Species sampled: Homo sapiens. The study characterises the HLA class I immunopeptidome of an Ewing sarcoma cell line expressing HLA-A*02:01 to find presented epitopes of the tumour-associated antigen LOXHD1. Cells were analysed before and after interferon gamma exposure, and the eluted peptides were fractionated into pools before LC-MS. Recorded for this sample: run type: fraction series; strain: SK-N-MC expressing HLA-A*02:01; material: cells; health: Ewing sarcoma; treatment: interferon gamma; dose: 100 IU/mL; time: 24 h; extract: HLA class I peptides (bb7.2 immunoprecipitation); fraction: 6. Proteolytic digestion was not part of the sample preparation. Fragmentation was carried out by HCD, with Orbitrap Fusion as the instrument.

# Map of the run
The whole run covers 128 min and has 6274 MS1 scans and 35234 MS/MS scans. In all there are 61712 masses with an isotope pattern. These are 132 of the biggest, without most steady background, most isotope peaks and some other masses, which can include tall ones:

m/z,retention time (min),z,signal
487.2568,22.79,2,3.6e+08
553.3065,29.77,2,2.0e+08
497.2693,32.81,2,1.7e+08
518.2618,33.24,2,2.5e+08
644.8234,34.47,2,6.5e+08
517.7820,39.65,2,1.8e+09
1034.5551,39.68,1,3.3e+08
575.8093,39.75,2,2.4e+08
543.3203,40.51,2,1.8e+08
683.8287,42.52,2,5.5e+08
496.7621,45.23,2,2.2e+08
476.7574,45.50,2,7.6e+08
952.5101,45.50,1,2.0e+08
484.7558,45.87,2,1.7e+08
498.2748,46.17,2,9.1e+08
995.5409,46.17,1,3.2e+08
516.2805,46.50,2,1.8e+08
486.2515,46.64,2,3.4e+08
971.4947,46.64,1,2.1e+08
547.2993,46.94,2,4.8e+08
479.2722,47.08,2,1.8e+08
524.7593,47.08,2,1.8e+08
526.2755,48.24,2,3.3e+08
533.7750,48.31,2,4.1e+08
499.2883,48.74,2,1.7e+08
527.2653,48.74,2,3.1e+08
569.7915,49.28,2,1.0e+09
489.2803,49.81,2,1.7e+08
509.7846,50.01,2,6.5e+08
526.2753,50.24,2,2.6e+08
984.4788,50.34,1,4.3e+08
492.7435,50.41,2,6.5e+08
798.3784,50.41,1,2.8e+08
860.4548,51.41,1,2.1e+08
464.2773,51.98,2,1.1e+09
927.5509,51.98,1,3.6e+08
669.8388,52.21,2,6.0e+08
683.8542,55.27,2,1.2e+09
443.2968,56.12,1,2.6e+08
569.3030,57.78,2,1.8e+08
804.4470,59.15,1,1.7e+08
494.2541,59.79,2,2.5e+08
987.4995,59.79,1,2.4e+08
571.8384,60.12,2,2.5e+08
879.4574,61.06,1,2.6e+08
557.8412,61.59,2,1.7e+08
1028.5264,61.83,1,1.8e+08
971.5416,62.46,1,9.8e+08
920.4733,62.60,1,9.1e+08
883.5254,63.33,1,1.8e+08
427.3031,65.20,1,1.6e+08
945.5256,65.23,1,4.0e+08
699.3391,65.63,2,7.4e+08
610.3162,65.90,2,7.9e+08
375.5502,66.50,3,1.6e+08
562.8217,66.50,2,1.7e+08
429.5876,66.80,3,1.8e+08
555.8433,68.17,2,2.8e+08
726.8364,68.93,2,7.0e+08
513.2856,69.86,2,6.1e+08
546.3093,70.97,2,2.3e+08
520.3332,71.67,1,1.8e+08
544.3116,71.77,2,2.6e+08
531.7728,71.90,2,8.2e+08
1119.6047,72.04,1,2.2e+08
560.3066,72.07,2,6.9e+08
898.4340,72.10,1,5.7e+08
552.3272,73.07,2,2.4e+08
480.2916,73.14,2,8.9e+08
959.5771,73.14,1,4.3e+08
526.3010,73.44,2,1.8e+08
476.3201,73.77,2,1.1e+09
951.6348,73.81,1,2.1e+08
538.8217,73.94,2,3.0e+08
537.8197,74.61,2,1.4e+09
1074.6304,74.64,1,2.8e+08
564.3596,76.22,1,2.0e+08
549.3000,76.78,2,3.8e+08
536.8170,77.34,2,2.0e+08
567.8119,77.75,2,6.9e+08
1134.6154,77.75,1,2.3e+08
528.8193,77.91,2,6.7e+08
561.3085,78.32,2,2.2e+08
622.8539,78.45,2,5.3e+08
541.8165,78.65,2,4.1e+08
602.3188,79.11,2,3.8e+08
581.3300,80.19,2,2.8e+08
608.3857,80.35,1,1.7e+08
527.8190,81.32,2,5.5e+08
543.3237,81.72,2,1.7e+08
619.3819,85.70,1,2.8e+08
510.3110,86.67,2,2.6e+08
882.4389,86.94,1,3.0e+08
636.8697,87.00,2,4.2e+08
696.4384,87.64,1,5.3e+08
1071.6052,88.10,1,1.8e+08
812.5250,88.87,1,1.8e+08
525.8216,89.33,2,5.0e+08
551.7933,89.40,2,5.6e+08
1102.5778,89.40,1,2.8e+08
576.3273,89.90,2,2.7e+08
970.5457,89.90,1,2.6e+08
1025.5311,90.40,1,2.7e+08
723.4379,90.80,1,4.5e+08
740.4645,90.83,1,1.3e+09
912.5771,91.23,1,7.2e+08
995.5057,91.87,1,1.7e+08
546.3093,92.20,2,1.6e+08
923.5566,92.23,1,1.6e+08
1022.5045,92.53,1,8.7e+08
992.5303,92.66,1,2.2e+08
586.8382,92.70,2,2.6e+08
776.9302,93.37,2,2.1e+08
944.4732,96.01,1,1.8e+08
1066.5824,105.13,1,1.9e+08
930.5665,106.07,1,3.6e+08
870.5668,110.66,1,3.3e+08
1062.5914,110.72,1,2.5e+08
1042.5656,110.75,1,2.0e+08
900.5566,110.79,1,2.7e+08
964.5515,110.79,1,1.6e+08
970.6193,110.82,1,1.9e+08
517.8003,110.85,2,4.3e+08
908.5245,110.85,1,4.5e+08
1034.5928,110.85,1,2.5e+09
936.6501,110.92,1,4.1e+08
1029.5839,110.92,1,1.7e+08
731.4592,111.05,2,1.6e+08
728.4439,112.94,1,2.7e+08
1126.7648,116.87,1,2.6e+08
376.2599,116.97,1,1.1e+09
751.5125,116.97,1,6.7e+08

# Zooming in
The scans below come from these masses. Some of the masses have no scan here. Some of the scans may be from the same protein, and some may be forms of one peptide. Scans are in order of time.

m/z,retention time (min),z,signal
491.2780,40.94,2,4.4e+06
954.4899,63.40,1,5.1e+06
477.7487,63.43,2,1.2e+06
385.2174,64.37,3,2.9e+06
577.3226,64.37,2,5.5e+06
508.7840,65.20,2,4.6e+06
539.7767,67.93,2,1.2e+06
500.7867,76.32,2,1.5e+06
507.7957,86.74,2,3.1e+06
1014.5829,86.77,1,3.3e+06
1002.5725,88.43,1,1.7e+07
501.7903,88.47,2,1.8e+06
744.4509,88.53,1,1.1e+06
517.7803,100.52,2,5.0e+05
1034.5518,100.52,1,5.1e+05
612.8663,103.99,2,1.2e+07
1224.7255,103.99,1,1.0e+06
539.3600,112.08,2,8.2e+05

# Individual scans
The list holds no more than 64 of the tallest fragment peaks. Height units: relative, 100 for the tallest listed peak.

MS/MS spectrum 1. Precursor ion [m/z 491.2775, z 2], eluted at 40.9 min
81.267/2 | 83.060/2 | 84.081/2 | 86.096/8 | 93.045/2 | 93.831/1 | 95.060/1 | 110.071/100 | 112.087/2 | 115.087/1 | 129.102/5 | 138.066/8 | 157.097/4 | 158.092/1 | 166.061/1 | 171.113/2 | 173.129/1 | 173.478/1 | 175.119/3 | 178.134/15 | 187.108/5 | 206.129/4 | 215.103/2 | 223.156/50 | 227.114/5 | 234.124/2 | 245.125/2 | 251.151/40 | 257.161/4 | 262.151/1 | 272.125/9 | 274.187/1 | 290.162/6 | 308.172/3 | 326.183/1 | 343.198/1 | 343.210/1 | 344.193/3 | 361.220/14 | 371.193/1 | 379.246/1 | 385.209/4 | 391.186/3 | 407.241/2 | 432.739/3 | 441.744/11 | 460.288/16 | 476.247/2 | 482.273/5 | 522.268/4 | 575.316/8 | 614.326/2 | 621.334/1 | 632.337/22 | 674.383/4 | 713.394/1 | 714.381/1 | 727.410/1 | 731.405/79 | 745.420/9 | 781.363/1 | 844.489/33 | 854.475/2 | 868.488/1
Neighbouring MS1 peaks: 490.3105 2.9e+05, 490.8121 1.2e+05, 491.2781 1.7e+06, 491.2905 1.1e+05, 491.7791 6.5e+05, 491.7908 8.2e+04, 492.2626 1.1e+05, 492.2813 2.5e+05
Peptide call: HLGVDVSRV (0.99)
Protein: Sodium- and chloride-dependent glycine transporter 1 (SLC6A9, P48067)
Peak annotations:
81.267/2 "unassigned" | 83.060/2 "unassigned" | 84.081/2 "unassigned" | 86.096/8 "immonium L/I" | 93.045/2 "unassigned" | 93.831/1 "unassigned" | 95.060/1 "unassigned" | 110.071/100 "immonium H" | 112.087/2 "immonium R-NH3" | 115.087/1 "unassigned" | 129.102/5 "internal-GV-CO" | 138.066/8 "unassigned" | 157.097/4 "internal-GV" | 158.092/1 "unassigned" | 166.061/1 "unassigned" | 171.113/2 "internal-LG" | 173.129/1 "unassigned" | 173.478/1 "unassigned" | 175.119/3 "unassigned" | 178.134/15 "unassigned" | 187.108/5 "internal-VS" | 206.129/4 "unassigned" | 215.103/2 "internal-VD" | 223.156/50 "a2" | 227.114/5 "unassigned" | 234.124/2 "unassigned" | 245.125/2 "unassigned" | 251.151/40 "b2" | 257.161/4 "y2-NH3" | 262.151/1 "unassigned" | 272.125/9 "internal-GVD" | 274.187/1 "y2" | 290.162/6 "b3-H2O" | 308.172/3 "b3" | 326.183/1 "unassigned" | 343.198/1 "unassigned" | 343.210/1 "y3-H2O" | 344.193/3 "y3-NH3" | 361.220/14 "y3" | 371.193/1 "internal-GVDV" | 379.246/1 "a4" | 385.209/4 "internal-LGVD" | 391.186/3 "unassigned" | 407.241/2 "b4" | 432.739/3 "b8(2+)" | 441.744/11 "unassigned" | 460.288/16 "y4" | 476.247/2 "unassigned" | 482.273/5 "prec-H2O(2+)" | 522.268/4 "b5" | 575.316/8 "y5" | 614.326/2 "unassigned" | 621.334/1 "b6" | 632.337/22 "unassigned" | 674.383/4 "y6" | 713.394/1 "y7-H2O" | 714.381/1 "y7-NH3" | 727.410/1 "unassigned" | 731.405/79 "y7" | 745.420/9 "unassigned" | 781.363/1 "unassigned" | 844.489/33 "y8" | 854.475/2 "unassigned" | 868.488/1 "unassigned"

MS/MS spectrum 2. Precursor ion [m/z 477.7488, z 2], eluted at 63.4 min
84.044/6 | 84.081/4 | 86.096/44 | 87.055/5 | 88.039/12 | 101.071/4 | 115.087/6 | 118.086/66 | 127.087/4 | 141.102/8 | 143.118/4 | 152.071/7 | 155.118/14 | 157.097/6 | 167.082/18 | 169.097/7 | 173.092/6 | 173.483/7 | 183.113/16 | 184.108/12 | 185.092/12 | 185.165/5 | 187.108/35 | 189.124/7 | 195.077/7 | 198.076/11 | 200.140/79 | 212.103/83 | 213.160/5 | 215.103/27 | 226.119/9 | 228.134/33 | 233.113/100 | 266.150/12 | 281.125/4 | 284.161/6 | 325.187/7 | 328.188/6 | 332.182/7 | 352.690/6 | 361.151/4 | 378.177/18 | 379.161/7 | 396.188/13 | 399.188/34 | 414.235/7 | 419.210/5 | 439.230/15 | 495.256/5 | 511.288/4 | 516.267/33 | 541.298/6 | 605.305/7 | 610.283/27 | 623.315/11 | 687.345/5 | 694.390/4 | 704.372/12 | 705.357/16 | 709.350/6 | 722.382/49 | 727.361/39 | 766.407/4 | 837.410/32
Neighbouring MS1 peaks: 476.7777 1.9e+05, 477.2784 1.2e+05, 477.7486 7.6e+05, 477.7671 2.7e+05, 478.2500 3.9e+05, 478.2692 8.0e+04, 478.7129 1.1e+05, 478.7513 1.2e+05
Peptide call: NLPNPSVDV (0.99)
Protein: Polyamine-transporting ATPase 13A3 (ATP13A3, Q9H7F0)
Peak annotations:
84.044/6 "unassigned" | 84.081/4 "unassigned" | 86.096/44 "immonium L/I" | 87.055/5 "a1" | 88.039/12 "immonium D" | 101.071/4 "unassigned" | 115.087/6 "unassigned" | 118.086/66 "y1" | 127.087/4 "unassigned" | 141.102/8 "unassigned" | 143.118/4 "unassigned" | 152.071/7 "unassigned" | 155.118/14 "unassigned" | 157.097/6 "internal-PS-CO" | 167.082/18 "internal-PS-H2O" | 169.097/7 "internal-SV-H2O" | 173.092/6 "unassigned" | 173.483/7 "unassigned" | 183.113/16 "unassigned" | 184.108/12 "internal-PN-CO" | 185.092/12 "internal-PS" | 185.165/5 "unassigned" | 187.108/35 "internal-SV" | 189.124/7 "unassigned" | 195.077/7 "unassigned" | 198.076/11 "unassigned" | 200.140/79 "a2" | 212.103/83 "internal-PN" | 213.160/5 "unassigned" | 215.103/27 "y2-H2O" | 226.119/9 "unassigned" | 228.134/33 "b2" | 233.113/100 "y2" | 266.150/12 "internal-PSV-H2O" | 281.125/4 "unassigned" | 284.161/6 "internal-PSV" | 325.187/7 "b3" | 328.188/6 "unassigned" | 332.182/7 "y3" | 352.690/6 "unassigned" | 361.151/4 "unassigned" | 378.177/18 "unassigned" | 379.161/7 "unassigned" | 396.188/13 "internal-PNPS" | 399.188/34 "internal-PSVD" | 414.235/7 "unassigned" | 419.210/5 "y4" | 439.230/15 "b4" | 495.256/5 "internal-PNPSV" | 511.288/4 "unassigned" | 516.267/33 "y5" | 541.298/6 "unassigned" | 605.305/7 "b6-H2O" | 610.283/27 "internal-PNPSVD" | 623.315/11 "b6" | 687.345/5 "unassigned" | 694.390/4 "a7" | 704.372/12 "b7-H2O" | 705.357/16 "b7-NH3" | 709.350/6 "y7-H2O" | 722.382/49 "b7" | 727.361/39 "y7" | 766.407/4 "unassigned" | 837.410/32 "b8"
Likely also present: VLDVNPQAV (2+, m/z 477.77): 189.124: y2, 213.160: b2, 328.188: b3, 414.235: y4, 541.298: b5, 766.407: b7

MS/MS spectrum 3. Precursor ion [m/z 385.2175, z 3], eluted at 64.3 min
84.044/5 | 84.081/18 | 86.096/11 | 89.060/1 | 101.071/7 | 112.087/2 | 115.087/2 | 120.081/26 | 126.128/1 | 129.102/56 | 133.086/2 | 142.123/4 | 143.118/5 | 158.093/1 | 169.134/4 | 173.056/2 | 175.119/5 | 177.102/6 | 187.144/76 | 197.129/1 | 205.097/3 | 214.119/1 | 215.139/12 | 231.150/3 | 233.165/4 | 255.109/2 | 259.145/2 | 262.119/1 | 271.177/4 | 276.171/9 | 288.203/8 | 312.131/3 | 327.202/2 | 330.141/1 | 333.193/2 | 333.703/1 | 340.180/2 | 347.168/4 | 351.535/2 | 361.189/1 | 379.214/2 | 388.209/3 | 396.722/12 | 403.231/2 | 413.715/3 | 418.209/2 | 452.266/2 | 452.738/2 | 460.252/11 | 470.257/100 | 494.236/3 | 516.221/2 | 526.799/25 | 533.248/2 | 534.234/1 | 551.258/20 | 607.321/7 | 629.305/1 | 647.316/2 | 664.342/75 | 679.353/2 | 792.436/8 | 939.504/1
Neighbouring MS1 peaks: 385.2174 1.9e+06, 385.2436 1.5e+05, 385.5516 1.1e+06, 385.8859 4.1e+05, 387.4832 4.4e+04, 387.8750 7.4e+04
Peptide call: TLFKGFGDRL (0.99)
Protein: Beta-centractin (ACTR1B, P42025) (or a close relative)
Peak annotations:
84.044/5 "unassigned" | 84.081/18 "immonium K-NH3" | 86.096/11 "immonium L/I" | 89.060/1 "unassigned" | 101.071/7 "unassigned" | 112.087/2 "immonium R-NH3" | 115.087/2 "unassigned" | 120.081/26 "immonium F" | 126.128/1 "unassigned" | 129.102/56 "unassigned" | 133.086/2 "unassigned" | 142.123/4 "unassigned" | 143.118/5 "unassigned" | 158.093/1 "unassigned" | 169.134/4 "unassigned" | 173.056/2 "internal-GD" | 175.119/5 "unassigned" | 177.102/6 "internal-GF-CO" | 187.144/76 "a2" | 197.129/1 "b2-H2O" | 205.097/3 "internal-GF" | 214.119/1 "unassigned" | 215.139/12 "b2" | 231.150/3 "unassigned" | 233.165/4 "unassigned" | 255.109/2 "unassigned" | 259.145/2 "unassigned" | 262.119/1 "internal-GFG" | 271.177/4 "y2-NH3" | 276.171/9 "internal-FK" | 288.203/8 "y2" | 312.131/3 "unassigned" | 327.202/2 "unassigned" | 330.141/1 "unassigned" | 333.193/2 "internal-FKG" | 333.703/1 "unassigned" | 340.180/2 "unassigned" | 347.168/4 "unassigned" | 351.535/2 "y9(3+)" | 361.189/1 "unassigned" | 379.214/2 "prec-H2O(3+)" | 388.209/3 "y7-NH3(2+)" | 396.722/12 "y7(2+)" | 403.231/2 "y3" | 413.715/3 "unassigned" | 418.209/2 "unassigned" | 452.266/2 "unassigned" | 452.738/2 "unassigned" | 460.252/11 "y4" | 470.257/100 "y8(2+)" | 494.236/3 "unassigned" | 516.221/2 "unassigned" | 526.799/25 "y9(2+)" | 533.248/2 "unassigned" | 534.234/1 "unassigned" | 551.258/20 "unassigned" | 607.321/7 "y5" | 629.305/1 "unassigned" | 647.316/2 "y6-NH3" | 664.342/75 "y6" | 679.353/2 "unassigned" | 792.436/8 "y7" | 939.504/1 "y8"

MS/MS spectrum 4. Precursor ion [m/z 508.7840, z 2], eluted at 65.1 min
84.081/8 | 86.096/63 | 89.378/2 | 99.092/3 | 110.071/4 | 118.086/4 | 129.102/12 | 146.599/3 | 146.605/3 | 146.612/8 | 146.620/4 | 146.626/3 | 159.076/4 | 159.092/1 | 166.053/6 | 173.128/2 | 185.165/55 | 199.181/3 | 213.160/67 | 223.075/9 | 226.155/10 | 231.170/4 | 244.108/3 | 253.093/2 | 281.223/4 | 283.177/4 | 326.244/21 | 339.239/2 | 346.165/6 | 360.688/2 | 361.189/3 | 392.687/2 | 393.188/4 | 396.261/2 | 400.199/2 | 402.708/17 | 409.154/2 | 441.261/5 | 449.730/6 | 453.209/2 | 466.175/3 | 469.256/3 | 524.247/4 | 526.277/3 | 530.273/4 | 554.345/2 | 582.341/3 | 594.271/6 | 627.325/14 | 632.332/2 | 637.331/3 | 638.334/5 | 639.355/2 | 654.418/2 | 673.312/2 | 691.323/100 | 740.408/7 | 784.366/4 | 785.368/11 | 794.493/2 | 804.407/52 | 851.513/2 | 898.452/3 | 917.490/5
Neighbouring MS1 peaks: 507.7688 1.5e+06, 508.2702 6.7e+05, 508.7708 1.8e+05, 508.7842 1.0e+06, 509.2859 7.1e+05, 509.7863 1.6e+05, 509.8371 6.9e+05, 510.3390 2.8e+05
Peptide call: VLLPKGWGM[+15.9949] (0.99)
Protein: Ribonucleases P/MRP protein subunit POP1 (POP1, Q99575)
Peak annotations:
84.081/8 "immonium K-NH3" | 86.096/63 "immonium L/I" | 89.378/2 "unassigned" | 99.092/3 "unassigned" | 110.071/4 "unassigned" | 118.086/4 "unassigned" | 129.102/12 "unassigned" | 146.599/3 "unassigned" | 146.605/3 "unassigned" | 146.612/8 "unassigned" | 146.620/4 "unassigned" | 146.626/3 "unassigned" | 159.076/4 "y2-CH4SO" | 159.092/1 "immonium W" | 166.053/6 "y1" | 173.128/2 "unassigned" | 185.165/55 "a2" | 199.181/3 "unassigned" | 213.160/67 "b2" | 223.075/9 "y2" | 226.155/10 "internal-PK" | 231.170/4 "unassigned" | 244.108/3 "internal-GW" | 253.093/2 "unassigned" | 281.223/4 "unassigned" | 283.177/4 "internal-PKG" | 326.244/21 "b3" | 339.239/2 "internal-LPK" | 346.165/6 "y6(2+)" | 360.688/2 "unassigned" | 361.189/3 "unassigned" | 392.687/2 "unassigned" | 393.188/4 "unassigned" | 396.261/2 "internal-LPKG" | 400.199/2 "unassigned" | 402.708/17 "y7(2+)" | 409.154/2 "y3" | 441.261/5 "unassigned" | 449.730/6 "unassigned" | 453.209/2 "unassigned" | 466.175/3 "y4" | 469.256/3 "internal-PKGW" | 524.247/4 "unassigned" | 526.277/3 "internal-PKGWG" | 530.273/4 "y5-CH4SO" | 554.345/2 "unassigned" | 582.341/3 "unassigned" | 594.271/6 "y5" | 627.325/14 "y6-CH4SO" | 632.332/2 "unassigned" | 637.331/3 "unassigned" | 638.334/5 "unassigned" | 639.355/2 "unassigned" | 654.418/2 "unassigned" | 673.312/2 "unassigned" | 691.323/100 "y6" | 740.408/7 "y7-CH4SO" | 784.366/4 "unassigned" | 785.368/11 "unassigned" | 794.493/2 "b7" | 804.407/52 "y7" | 851.513/2 "b8" | 898.452/3 "unassigned" | 917.490/5 "y8"
Likely also present: SLHDAIM[+15.9949]IV (2+, m/z 507.77): 118.086: y1, 231.170: y2, 453.209: b4, 524.247: b5, 637.331: b6, 784.366: b7

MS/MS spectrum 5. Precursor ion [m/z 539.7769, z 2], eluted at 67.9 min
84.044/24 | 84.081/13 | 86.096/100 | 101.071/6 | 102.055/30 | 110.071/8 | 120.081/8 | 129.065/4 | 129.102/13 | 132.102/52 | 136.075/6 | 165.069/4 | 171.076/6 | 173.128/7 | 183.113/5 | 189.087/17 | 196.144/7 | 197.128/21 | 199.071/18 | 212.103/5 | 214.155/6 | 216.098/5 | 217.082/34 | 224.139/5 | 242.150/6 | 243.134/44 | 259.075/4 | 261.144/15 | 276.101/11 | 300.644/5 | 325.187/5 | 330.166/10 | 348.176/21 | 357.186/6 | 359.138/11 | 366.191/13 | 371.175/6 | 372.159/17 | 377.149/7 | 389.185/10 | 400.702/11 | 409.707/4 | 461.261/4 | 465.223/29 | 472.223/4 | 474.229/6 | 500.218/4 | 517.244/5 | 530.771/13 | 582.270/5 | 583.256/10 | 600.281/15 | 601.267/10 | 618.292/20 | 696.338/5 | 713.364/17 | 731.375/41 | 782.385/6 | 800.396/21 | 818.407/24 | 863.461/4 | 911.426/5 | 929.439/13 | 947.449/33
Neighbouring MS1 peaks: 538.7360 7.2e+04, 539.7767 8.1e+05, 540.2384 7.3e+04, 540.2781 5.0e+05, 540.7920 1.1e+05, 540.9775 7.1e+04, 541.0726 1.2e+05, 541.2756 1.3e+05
Peptide call: QIM[+15.9949]QTLSEL (0.99)
Protein: Exocyst complex component 4 (EXOC4, Q96A65)
Peak annotations:
84.044/24 "immonium E-H2O" | 84.081/13 "unassigned" | 86.096/100 "immonium L/I" | 101.071/6 "a1" | 102.055/30 "immonium E" | 110.071/8 "unassigned" | 120.081/8 "unassigned" | 129.065/4 "unassigned" | 129.102/13 "unassigned" | 132.102/52 "y1" | 136.075/6 "unassigned" | 165.069/4 "unassigned" | 171.076/6 "unassigned" | 173.128/7 "unassigned" | 183.113/5 "unassigned" | 189.087/17 "internal-SE-CO" | 196.144/7 "unassigned" | 197.128/21 "unassigned" | 199.071/18 "internal-SE-H2O" | 212.103/5 "unassigned" | 214.155/6 "a2" | 216.098/5 "unassigned" | 217.082/34 "internal-SE" | 224.139/5 "b2-H2O" | 242.150/6 "b2" | 243.134/44 "y2-H2O" | 259.075/4 "unassigned" | 261.144/15 "y2" | 276.101/11 "internal-M[+15.9949]Q" | 300.644/5 "unassigned" | 325.187/5 "b3-CH4SO" | 330.166/10 "y3-H2O" | 348.176/21 "y3" | 357.186/6 "unassigned" | 359.138/11 "internal-M[+15.9949]QT-H2O" | 366.191/13 "unassigned" | 371.175/6 "b3-H2O" | 372.159/17 "b3-NH3" | 377.149/7 "internal-M[+15.9949]QT" | 389.185/10 "b3" | 400.702/11 "unassigned" | 409.707/4 "unassigned" | 461.261/4 "y4" | 465.223/29 "unassigned" | 472.223/4 "unassigned" | 474.229/6 "unassigned" | 500.218/4 "b4-NH3" | 517.244/5 "b4" | 530.771/13 "prec-H2O(2+)" | 582.270/5 "unassigned" | 583.256/10 "unassigned" | 600.281/15 "b5-H2O" | 601.267/10 "b5-NH3" | 618.292/20 "b5" | 696.338/5 "unassigned" | 713.364/17 "b6-H2O" | 731.375/41 "b6" | 782.385/6 "unassigned" | 800.396/21 "b7-H2O" | 818.407/24 "b7" | 863.461/4 "unassigned" | 911.426/5 "unassigned" | 929.439/13 "b8-H2O" | 947.449/33 "b8"

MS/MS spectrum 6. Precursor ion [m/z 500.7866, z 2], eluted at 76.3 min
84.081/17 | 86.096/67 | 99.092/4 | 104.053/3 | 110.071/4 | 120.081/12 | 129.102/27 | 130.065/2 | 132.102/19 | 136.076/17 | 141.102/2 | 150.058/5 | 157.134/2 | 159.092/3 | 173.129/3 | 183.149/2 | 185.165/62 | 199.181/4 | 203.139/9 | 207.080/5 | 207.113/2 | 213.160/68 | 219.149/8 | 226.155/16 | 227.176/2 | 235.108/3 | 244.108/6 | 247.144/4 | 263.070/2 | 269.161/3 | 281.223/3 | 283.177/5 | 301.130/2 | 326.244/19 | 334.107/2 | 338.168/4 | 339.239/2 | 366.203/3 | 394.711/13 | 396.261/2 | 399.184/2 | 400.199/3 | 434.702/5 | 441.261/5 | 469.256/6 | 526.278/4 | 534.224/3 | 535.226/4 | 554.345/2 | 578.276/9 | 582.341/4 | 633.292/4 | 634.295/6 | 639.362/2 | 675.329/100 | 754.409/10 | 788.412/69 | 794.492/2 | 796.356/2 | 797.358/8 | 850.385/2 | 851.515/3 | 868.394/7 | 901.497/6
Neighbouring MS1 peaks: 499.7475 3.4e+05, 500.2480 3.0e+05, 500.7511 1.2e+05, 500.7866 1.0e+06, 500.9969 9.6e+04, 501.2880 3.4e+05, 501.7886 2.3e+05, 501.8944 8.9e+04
Relative to scan 4, this peptide measures about 15.99 Da lighter. Shared peaks include scan 4's b2, b3, b7 and b8. Moved by the same mass, divided by the ion's charge: that scan's y1 to 150.058, y2 to 207.080, y5 to 578.276, y6 to 675.329, y6(2+) to 338.168.
Peptide call: VLLPKGWGM (0.99)
Protein: Ribonucleases P/MRP protein subunit POP1 (POP1, Q99575)
Peak annotations:
84.081/17 "immonium K-NH3" | 86.096/67 "immonium L/I" | 99.092/4 "unassigned" | 104.053/3 "immonium M" | 110.071/4 "unassigned" | 120.081/12 "unassigned" | 129.102/27 "unassigned" | 130.065/2 "unassigned" | 132.102/19 "unassigned" | 136.076/17 "unassigned" | 141.102/2 "unassigned" | 150.058/5 "y1" | 157.134/2 "unassigned" | 159.092/3 "immonium W" | 173.129/3 "unassigned" | 183.149/2 "unassigned" | 185.165/62 "a2" | 199.181/4 "internal-LL-CO" | 203.139/9 "unassigned" | 207.080/5 "y2" | 207.113/2 "unassigned" | 213.160/68 "b2" | 219.149/8 "unassigned" | 226.155/16 "internal-PK" | 227.176/2 "internal-LL" | 235.108/3 "unassigned" | 244.108/6 "internal-GW" | 247.144/4 "unassigned" | 263.070/2 "unassigned" | 269.161/3 "unassigned" | 281.223/3 "unassigned" | 283.177/5 "internal-PKG" | 301.130/2 "internal-GWG" | 326.244/19 "b3" | 334.107/2 "unassigned" | 338.168/4 "y6(2+)" | 339.239/2 "internal-LPK" | 366.203/3 "unassigned" | 394.711/13 "y7(2+)" | 396.261/2 "internal-LPKG" | 399.184/2 "unassigned" | 400.199/3 "unassigned" | 434.702/5 "unassigned" | 441.261/5 "unassigned" | 469.256/6 "internal-PKGW" | 526.278/4 "internal-PKGWG" | 534.224/3 "unassigned" | 535.226/4 "unassigned" | 554.345/2 "unassigned" | 578.276/9 "y5" | 582.341/4 "unassigned" | 633.292/4 "unassigned" | 634.295/6 "unassigned" | 639.362/2 "unassigned" | 675.329/100 "y6" | 754.409/10 "unassigned" | 788.412/69 "y7" | 794.492/2 "b7" | 796.356/2 "unassigned" | 797.358/8 "unassigned" | 850.385/2 "unassigned" | 851.515/3 "b8" | 868.394/7 "unassigned" | 901.497/6 "y8"
Likely also present: TAM[+15.9949]DVVYAL (2+, m/z 499.75): 132.102: y1, 203.139: y2, 366.203: y3, 534.224: b5, 633.292: b6, 796.356: b7

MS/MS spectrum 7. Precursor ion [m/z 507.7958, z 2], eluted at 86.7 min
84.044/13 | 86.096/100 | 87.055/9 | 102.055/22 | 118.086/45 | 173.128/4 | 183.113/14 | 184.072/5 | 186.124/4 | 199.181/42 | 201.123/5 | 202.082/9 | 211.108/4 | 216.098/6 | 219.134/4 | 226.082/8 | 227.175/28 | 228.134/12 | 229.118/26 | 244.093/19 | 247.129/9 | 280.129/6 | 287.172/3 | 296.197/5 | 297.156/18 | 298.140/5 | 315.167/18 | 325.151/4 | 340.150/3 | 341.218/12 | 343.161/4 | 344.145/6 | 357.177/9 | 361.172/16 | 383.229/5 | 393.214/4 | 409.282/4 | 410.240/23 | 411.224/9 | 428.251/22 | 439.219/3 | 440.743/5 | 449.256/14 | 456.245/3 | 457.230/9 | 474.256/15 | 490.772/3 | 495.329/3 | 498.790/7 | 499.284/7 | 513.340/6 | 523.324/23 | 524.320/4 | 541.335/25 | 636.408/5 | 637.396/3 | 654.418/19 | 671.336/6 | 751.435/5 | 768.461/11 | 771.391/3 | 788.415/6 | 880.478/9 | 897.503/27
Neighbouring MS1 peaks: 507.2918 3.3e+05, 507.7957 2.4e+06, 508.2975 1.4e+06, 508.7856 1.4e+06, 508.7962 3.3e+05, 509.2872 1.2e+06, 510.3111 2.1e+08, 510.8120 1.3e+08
Peptide call: IINSILNEV (0.99)
Protein: Polyamine-transporting ATPase 13A3 (ATP13A3, Q9H7F0)
Peak annotations:
84.044/13 "immonium E-H2O" | 86.096/100 "immonium L/I" | 87.055/9 "immonium N" | 102.055/22 "immonium E" | 118.086/45 "y1" | 173.128/4 "internal-SI-CO" | 183.113/14 "internal-SI-H2O" | 184.072/5 "internal-NS-H2O" | 186.124/4 "unassigned" | 199.181/42 "a2" | 201.123/5 "internal-SI" | 202.082/9 "internal-NS" | 211.108/4 "unassigned" | 216.098/6 "internal-NE-CO" | 219.134/4 "unassigned" | 226.082/8 "internal-NE-H2O" | 227.175/28 "b2" | 228.134/12 "internal-IN" | 229.118/26 "y2-H2O" | 244.093/19 "internal-NE" | 247.129/9 "y2" | 280.129/6 "unassigned" | 287.172/3 "unassigned" | 296.197/5 "unassigned" | 297.156/18 "internal-INS-H2O" | 298.140/5 "unassigned" | 315.167/18 "internal-INS" | 325.151/4 "unassigned" | 340.150/3 "unassigned" | 341.218/12 "b3" | 343.161/4 "y3-H2O" | 344.145/6 "y3-NH3" | 357.177/9 "internal-LNE" | 361.172/16 "y3" | 383.229/5 "unassigned" | 393.214/4 "unassigned" | 409.282/4 "unassigned" | 410.240/23 "b4-H2O" | 411.224/9 "b4-NH3" | 428.251/22 "b4" | 439.219/3 "unassigned" | 440.743/5 "unassigned" | 449.256/14 "unassigned" | 456.245/3 "y4-H2O" | 457.230/9 "y4-NH3" | 474.256/15 "y4" | 490.772/3 "unassigned" | 495.329/3 "unassigned" | 498.790/7 "prec-H2O(2+)" | 499.284/7 "prec-NH3(2+)" | 513.340/6 "a5" | 523.324/23 "b5-H2O" | 524.320/4 "unassigned" | 541.335/25 "b5" | 636.408/5 "b6-H2O" | 637.396/3 "b6-NH3" | 654.418/19 "b6" | 671.336/6 "unassigned" | 751.435/5 "b7-NH3" | 768.461/11 "b7" | 771.391/3 "y7-NH3" | 788.415/6 "y7" | 880.478/9 "b8-NH3" | 897.503/27 "b8"

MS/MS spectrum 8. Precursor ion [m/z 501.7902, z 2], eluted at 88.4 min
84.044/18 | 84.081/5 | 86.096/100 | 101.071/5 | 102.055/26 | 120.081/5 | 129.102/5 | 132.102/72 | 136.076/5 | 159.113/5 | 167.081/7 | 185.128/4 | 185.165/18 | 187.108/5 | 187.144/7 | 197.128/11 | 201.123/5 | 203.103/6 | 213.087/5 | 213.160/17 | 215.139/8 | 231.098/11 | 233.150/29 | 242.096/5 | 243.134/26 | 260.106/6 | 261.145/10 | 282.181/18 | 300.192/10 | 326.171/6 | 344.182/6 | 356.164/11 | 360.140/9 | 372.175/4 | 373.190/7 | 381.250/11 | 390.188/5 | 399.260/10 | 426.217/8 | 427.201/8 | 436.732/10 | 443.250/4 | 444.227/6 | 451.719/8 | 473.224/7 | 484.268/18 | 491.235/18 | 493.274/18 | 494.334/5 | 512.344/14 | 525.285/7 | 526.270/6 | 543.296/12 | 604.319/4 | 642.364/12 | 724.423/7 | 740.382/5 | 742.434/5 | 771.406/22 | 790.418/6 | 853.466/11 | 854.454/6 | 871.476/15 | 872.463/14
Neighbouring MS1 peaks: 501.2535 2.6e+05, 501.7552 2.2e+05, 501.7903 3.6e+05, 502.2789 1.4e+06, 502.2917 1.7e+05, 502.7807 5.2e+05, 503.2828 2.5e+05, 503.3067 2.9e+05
Peptide call: VLSVITEEL (0.99)
Protein: tRNA (guanine(26)-N(2))-dimethyltransferase (TRMT1, Q9NXH9)
Peak annotations:
84.044/18 "immonium E-H2O" | 84.081/5 "unassigned" | 86.096/100 "immonium L/I" | 101.071/5 "unassigned" | 102.055/26 "immonium E" | 120.081/5 "unassigned" | 129.102/5 "unassigned" | 132.102/72 "y1" | 136.076/5 "unassigned" | 159.113/5 "internal-SV-CO" | 167.081/7 "unassigned" | 185.128/4 "unassigned" | 185.165/18 "a2" | 187.108/5 "internal-SV" | 187.144/7 "internal-IT-CO" | 197.128/11 "internal-IT-H2O" | 201.123/5 "internal-LS" | 203.103/6 "internal-TE-CO" | 213.087/5 "internal-TE-H2O" | 213.160/17 "b2" | 215.139/8 "internal-IT" | 231.098/11 "internal-TE" | 233.150/29 "unassigned" | 242.096/5 "unassigned" | 243.134/26 "y2-H2O" | 260.106/6 "unassigned" | 261.145/10 "y2" | 282.181/18 "b3-H2O" | 300.192/10 "b3" | 326.171/6 "internal-ITE-H2O" | 344.182/6 "internal-ITE" | 356.164/11 "unassigned" | 360.140/9 "internal-TEE" | 372.175/4 "y3-H2O" | 373.190/7 "unassigned" | 381.250/11 "b4-H2O" | 390.188/5 "y3" | 399.260/10 "b4" | 426.217/8 "unassigned" | 427.201/8 "unassigned" | 436.732/10 "unassigned" | 443.250/4 "internal-VITE" | 444.227/6 "unassigned" | 451.719/8 "unassigned" | 473.224/7 "y4-H2O" | 484.268/18 "unassigned" | 491.235/18 "y4" | 493.274/18 "prec-NH3(2+)" | 494.334/5 "b5-H2O" | 512.344/14 "b5" | 525.285/7 "unassigned" | 526.270/6 "unassigned" | 543.296/12 "unassigned" | 604.319/4 "y5" | 642.364/12 "unassigned" | 724.423/7 "b7-H2O" | 740.382/5 "unassigned" | 742.434/5 "b7" | 771.406/22 "unassigned" | 790.418/6 "y7" | 853.466/11 "b8-H2O" | 854.454/6 "unassigned" | 871.476/15 "b8" | 872.463/14 "unassigned"
Likely also present: QMLAVVETI (2+, m/z 502.28): 233.150: y2, 260.106: b2, 373.190: b3, 444.227: b4, 543.296: b5, 642.364: b6, 771.406: b7

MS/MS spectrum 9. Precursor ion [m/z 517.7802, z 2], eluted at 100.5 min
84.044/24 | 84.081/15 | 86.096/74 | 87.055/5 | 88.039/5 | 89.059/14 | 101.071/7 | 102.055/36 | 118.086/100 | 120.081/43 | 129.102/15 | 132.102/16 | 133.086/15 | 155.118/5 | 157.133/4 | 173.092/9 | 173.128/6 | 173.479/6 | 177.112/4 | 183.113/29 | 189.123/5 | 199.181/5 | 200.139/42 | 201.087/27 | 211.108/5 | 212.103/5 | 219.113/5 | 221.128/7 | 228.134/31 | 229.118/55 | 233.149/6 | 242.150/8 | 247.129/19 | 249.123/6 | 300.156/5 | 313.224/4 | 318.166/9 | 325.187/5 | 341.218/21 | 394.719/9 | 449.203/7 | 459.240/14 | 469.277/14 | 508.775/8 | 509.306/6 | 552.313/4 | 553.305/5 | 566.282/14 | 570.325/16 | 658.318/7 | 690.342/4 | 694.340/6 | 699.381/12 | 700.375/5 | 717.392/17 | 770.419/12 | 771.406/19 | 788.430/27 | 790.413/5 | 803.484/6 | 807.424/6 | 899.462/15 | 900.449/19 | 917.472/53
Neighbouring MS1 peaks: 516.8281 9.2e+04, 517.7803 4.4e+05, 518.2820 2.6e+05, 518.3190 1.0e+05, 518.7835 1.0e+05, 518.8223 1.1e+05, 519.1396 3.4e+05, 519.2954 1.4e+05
Peptide call: NLLQTFAEV (0.99)
Protein: Transcriptional protein SWT1 (SWT1, Q5T5J6)
Peak annotations:
84.044/24 "immonium E-H2O" | 84.081/15 "unassigned" | 86.096/74 "immonium L/I" | 87.055/5 "a1" | 88.039/5 "unassigned" | 89.059/14 "unassigned" | 101.071/7 "immonium Q" | 102.055/36 "immonium E" | 118.086/100 "y1" | 120.081/43 "immonium F" | 129.102/15 "unassigned" | 132.102/16 "unassigned" | 133.086/15 "unassigned" | 155.118/5 "unassigned" | 157.133/4 "unassigned" | 173.092/9 "internal-AE-CO" | 173.128/6 "unassigned" | 173.479/6 "unassigned" | 177.112/4 "unassigned" | 183.113/29 "unassigned" | 189.123/5 "unassigned" | 199.181/5 "unassigned" | 200.139/42 "a2" | 201.087/27 "internal-AE" | 211.108/5 "b2-NH3" | 212.103/5 "unassigned" | 219.113/5 "internal-FA" | 221.128/7 "internal-TF-CO" | 228.134/31 "b2" | 229.118/55 "y2-H2O" | 233.149/6 "unassigned" | 242.150/8 "internal-LQ" | 247.129/19 "y2" | 249.123/6 "internal-TF" | 300.156/5 "y3-H2O" | 313.224/4 "a3" | 318.166/9 "y3" | 325.187/5 "unassigned" | 341.218/21 "b3" | 394.719/9 "unassigned" | 449.203/7 "internal-TFAE" | 459.240/14 "unassigned" | 469.277/14 "b4" | 508.775/8 "prec-H2O(2+)" | 509.306/6 "unassigned" | 552.313/4 "b5-H2O" | 553.305/5 "unassigned" | 566.282/14 "y5" | 570.325/16 "b5" | 658.318/7 "unassigned" | 690.342/4 "unassigned" | 694.340/6 "y6" | 699.381/12 "b6-H2O" | 700.375/5 "unassigned" | 717.392/17 "b6" | 770.419/12 "b7-H2O" | 771.406/19 "b7-NH3" | 788.430/27 "b7" | 790.413/5 "unassigned" | 803.484/6 "unassigned" | 807.424/6 "y7" | 899.462/15 "b8-H2O" | 900.449/19 "b8-NH3" | 917.472/53 "b8"

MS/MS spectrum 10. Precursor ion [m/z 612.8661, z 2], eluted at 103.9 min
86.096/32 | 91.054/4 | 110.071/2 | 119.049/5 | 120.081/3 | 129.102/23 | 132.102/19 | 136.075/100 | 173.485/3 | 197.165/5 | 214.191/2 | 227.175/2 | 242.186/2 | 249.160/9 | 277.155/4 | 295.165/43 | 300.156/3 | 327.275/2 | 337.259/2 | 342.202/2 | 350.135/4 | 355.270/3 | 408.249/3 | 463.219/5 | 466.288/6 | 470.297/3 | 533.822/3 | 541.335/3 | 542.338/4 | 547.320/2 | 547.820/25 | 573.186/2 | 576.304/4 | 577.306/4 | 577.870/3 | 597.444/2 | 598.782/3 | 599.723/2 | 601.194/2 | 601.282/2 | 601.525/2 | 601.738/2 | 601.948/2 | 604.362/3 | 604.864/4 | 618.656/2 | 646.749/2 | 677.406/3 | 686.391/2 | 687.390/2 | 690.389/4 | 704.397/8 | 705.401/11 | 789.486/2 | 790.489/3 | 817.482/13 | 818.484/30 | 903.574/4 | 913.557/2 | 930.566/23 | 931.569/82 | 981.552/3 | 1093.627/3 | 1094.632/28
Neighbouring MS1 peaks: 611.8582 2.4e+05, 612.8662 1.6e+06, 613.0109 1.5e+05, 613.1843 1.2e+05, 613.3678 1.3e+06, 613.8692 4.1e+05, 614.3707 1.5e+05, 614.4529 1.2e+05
Peptide call: KLLDAYLLYI (0.99)
Protein: Dolichyl-diphosphooligosaccharide--protein glycosyltransferase subunit DAD1 (DAD1, P61803)
Peak annotations:
86.096/32 "immonium L/I" | 91.054/4 "unassigned" | 110.071/2 "unassigned" | 119.049/5 "unassigned" | 120.081/3 "unassigned" | 129.102/23 "unassigned" | 132.102/19 "y1" | 136.075/100 "immonium Y" | 173.485/3 "unassigned" | 197.165/5 "unassigned" | 214.191/2 "a2" | 227.175/2 "internal-LL" | 242.186/2 "b2" | 249.160/9 "unassigned" | 277.155/4 "y2-H2O" | 295.165/43 "y2" | 300.156/3 "internal-LDA" | 327.275/2 "a3" | 337.259/2 "b3-H2O" | 342.202/2 "internal-LLD" | 350.135/4 "internal-DAY" | 355.270/3 "b3" | 408.249/3 "y3" | 463.219/5 "internal-LDAY" | 466.288/6 "unassigned" | 470.297/3 "b4" | 533.822/3 "unassigned" | 541.335/3 "b5" | 542.338/4 "unassigned" | 547.320/2 "b9(2+)" | 547.820/25 "unassigned" | 573.186/2 "unassigned" | 576.304/4 "unassigned" | 577.306/4 "unassigned" | 577.870/3 "unassigned" | 597.444/2 "unassigned" | 598.782/3 "unassigned" | 599.723/2 "unassigned" | 601.194/2 "unassigned" | 601.282/2 "unassigned" | 601.525/2 "unassigned" | 601.738/2 "unassigned" | 601.948/2 "unassigned" | 604.362/3 "unassigned" | 604.864/4 "unassigned" | 618.656/2 "unassigned" | 646.749/2 "unassigned" | 677.406/3 "unassigned" | 686.391/2 "b6-H2O" | 687.390/2 "unassigned" | 690.389/4 "unassigned" | 704.397/8 "b6" | 705.401/11 "unassigned" | 789.486/2 "a7" | 790.489/3 "unassigned" | 817.482/13 "b7" | 818.484/30 "unassigned" | 903.574/4 "unassigned" | 913.557/2 "unassigned" | 930.566/23 "b8" | 931.569/82 "unassigned" | 981.552/3 "unassigned" | 1093.627/3 "b9" | 1094.632/28 "unassigned"

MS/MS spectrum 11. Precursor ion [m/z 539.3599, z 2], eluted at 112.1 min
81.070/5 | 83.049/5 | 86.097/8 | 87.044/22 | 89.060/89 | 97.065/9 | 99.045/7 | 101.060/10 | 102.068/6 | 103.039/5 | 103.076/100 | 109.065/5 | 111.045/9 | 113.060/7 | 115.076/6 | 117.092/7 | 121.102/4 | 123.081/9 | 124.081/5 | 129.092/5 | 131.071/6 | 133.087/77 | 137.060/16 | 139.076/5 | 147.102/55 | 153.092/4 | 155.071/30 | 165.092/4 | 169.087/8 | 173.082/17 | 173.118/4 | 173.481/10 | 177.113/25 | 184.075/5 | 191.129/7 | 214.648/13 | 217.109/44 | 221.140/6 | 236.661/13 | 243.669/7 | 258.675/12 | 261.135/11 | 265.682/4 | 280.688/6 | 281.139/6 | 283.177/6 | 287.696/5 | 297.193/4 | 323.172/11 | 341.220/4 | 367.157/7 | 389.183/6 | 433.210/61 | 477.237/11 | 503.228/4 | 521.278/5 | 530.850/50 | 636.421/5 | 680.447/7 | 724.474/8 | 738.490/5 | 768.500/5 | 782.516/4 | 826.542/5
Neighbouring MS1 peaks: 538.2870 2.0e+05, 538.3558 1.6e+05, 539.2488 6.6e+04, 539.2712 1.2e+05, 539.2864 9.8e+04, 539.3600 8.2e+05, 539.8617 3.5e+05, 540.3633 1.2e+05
Peptide call: no confident match

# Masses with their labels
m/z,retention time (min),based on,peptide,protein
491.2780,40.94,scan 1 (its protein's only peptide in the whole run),HLGVDVSRV,SLC6A9 (rests on one peptide)
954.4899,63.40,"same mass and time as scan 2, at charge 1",NLPNPSVDV,ATP13A3
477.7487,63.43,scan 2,NLPNPSVDV,ATP13A3
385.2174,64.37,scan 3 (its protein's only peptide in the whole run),TLFKGFGDRL,ACTR1B (or a close relative) (rests on one peptide)
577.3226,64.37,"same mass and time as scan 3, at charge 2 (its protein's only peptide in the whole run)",TLFKGFGDRL,ACTR1B (or a close relative) (rests on one peptide)
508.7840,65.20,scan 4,VLLPKGWGM[+15.9949],POP1
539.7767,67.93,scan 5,QIM[+15.9949]QTLSEL,EXOC4
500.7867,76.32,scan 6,VLLPKGWGM,POP1
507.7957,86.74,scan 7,IINSILNEV,ATP13A3
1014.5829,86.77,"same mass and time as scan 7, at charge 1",IINSILNEV,ATP13A3
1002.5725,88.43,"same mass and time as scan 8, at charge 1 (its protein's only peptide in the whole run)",VLSVITEEL,TRMT1 (rests on one peptide)
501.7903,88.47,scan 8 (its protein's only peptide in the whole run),VLSVITEEL,TRMT1 (rests on one peptide)
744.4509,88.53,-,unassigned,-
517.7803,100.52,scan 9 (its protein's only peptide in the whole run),NLLQTFAEV,SWT1 (rests on one peptide)
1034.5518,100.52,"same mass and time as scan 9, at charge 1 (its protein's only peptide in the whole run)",NLLQTFAEV,SWT1 (rests on one peptide)
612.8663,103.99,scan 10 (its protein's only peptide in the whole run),KLLDAYLLYI,DAD1 (rests on one peptide)
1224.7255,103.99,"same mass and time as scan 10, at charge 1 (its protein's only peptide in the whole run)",KLLDAYLLYI,DAD1 (rests on one peptide)
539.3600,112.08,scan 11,unassigned,-

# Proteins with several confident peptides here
- Scans 2 and 7: 2 peptides of Polyamine-transporting ATPase 13A3 (ATP13A3, Q9H7F0). These scans cover residues 333-341 and 429-437 of its 1226 residues.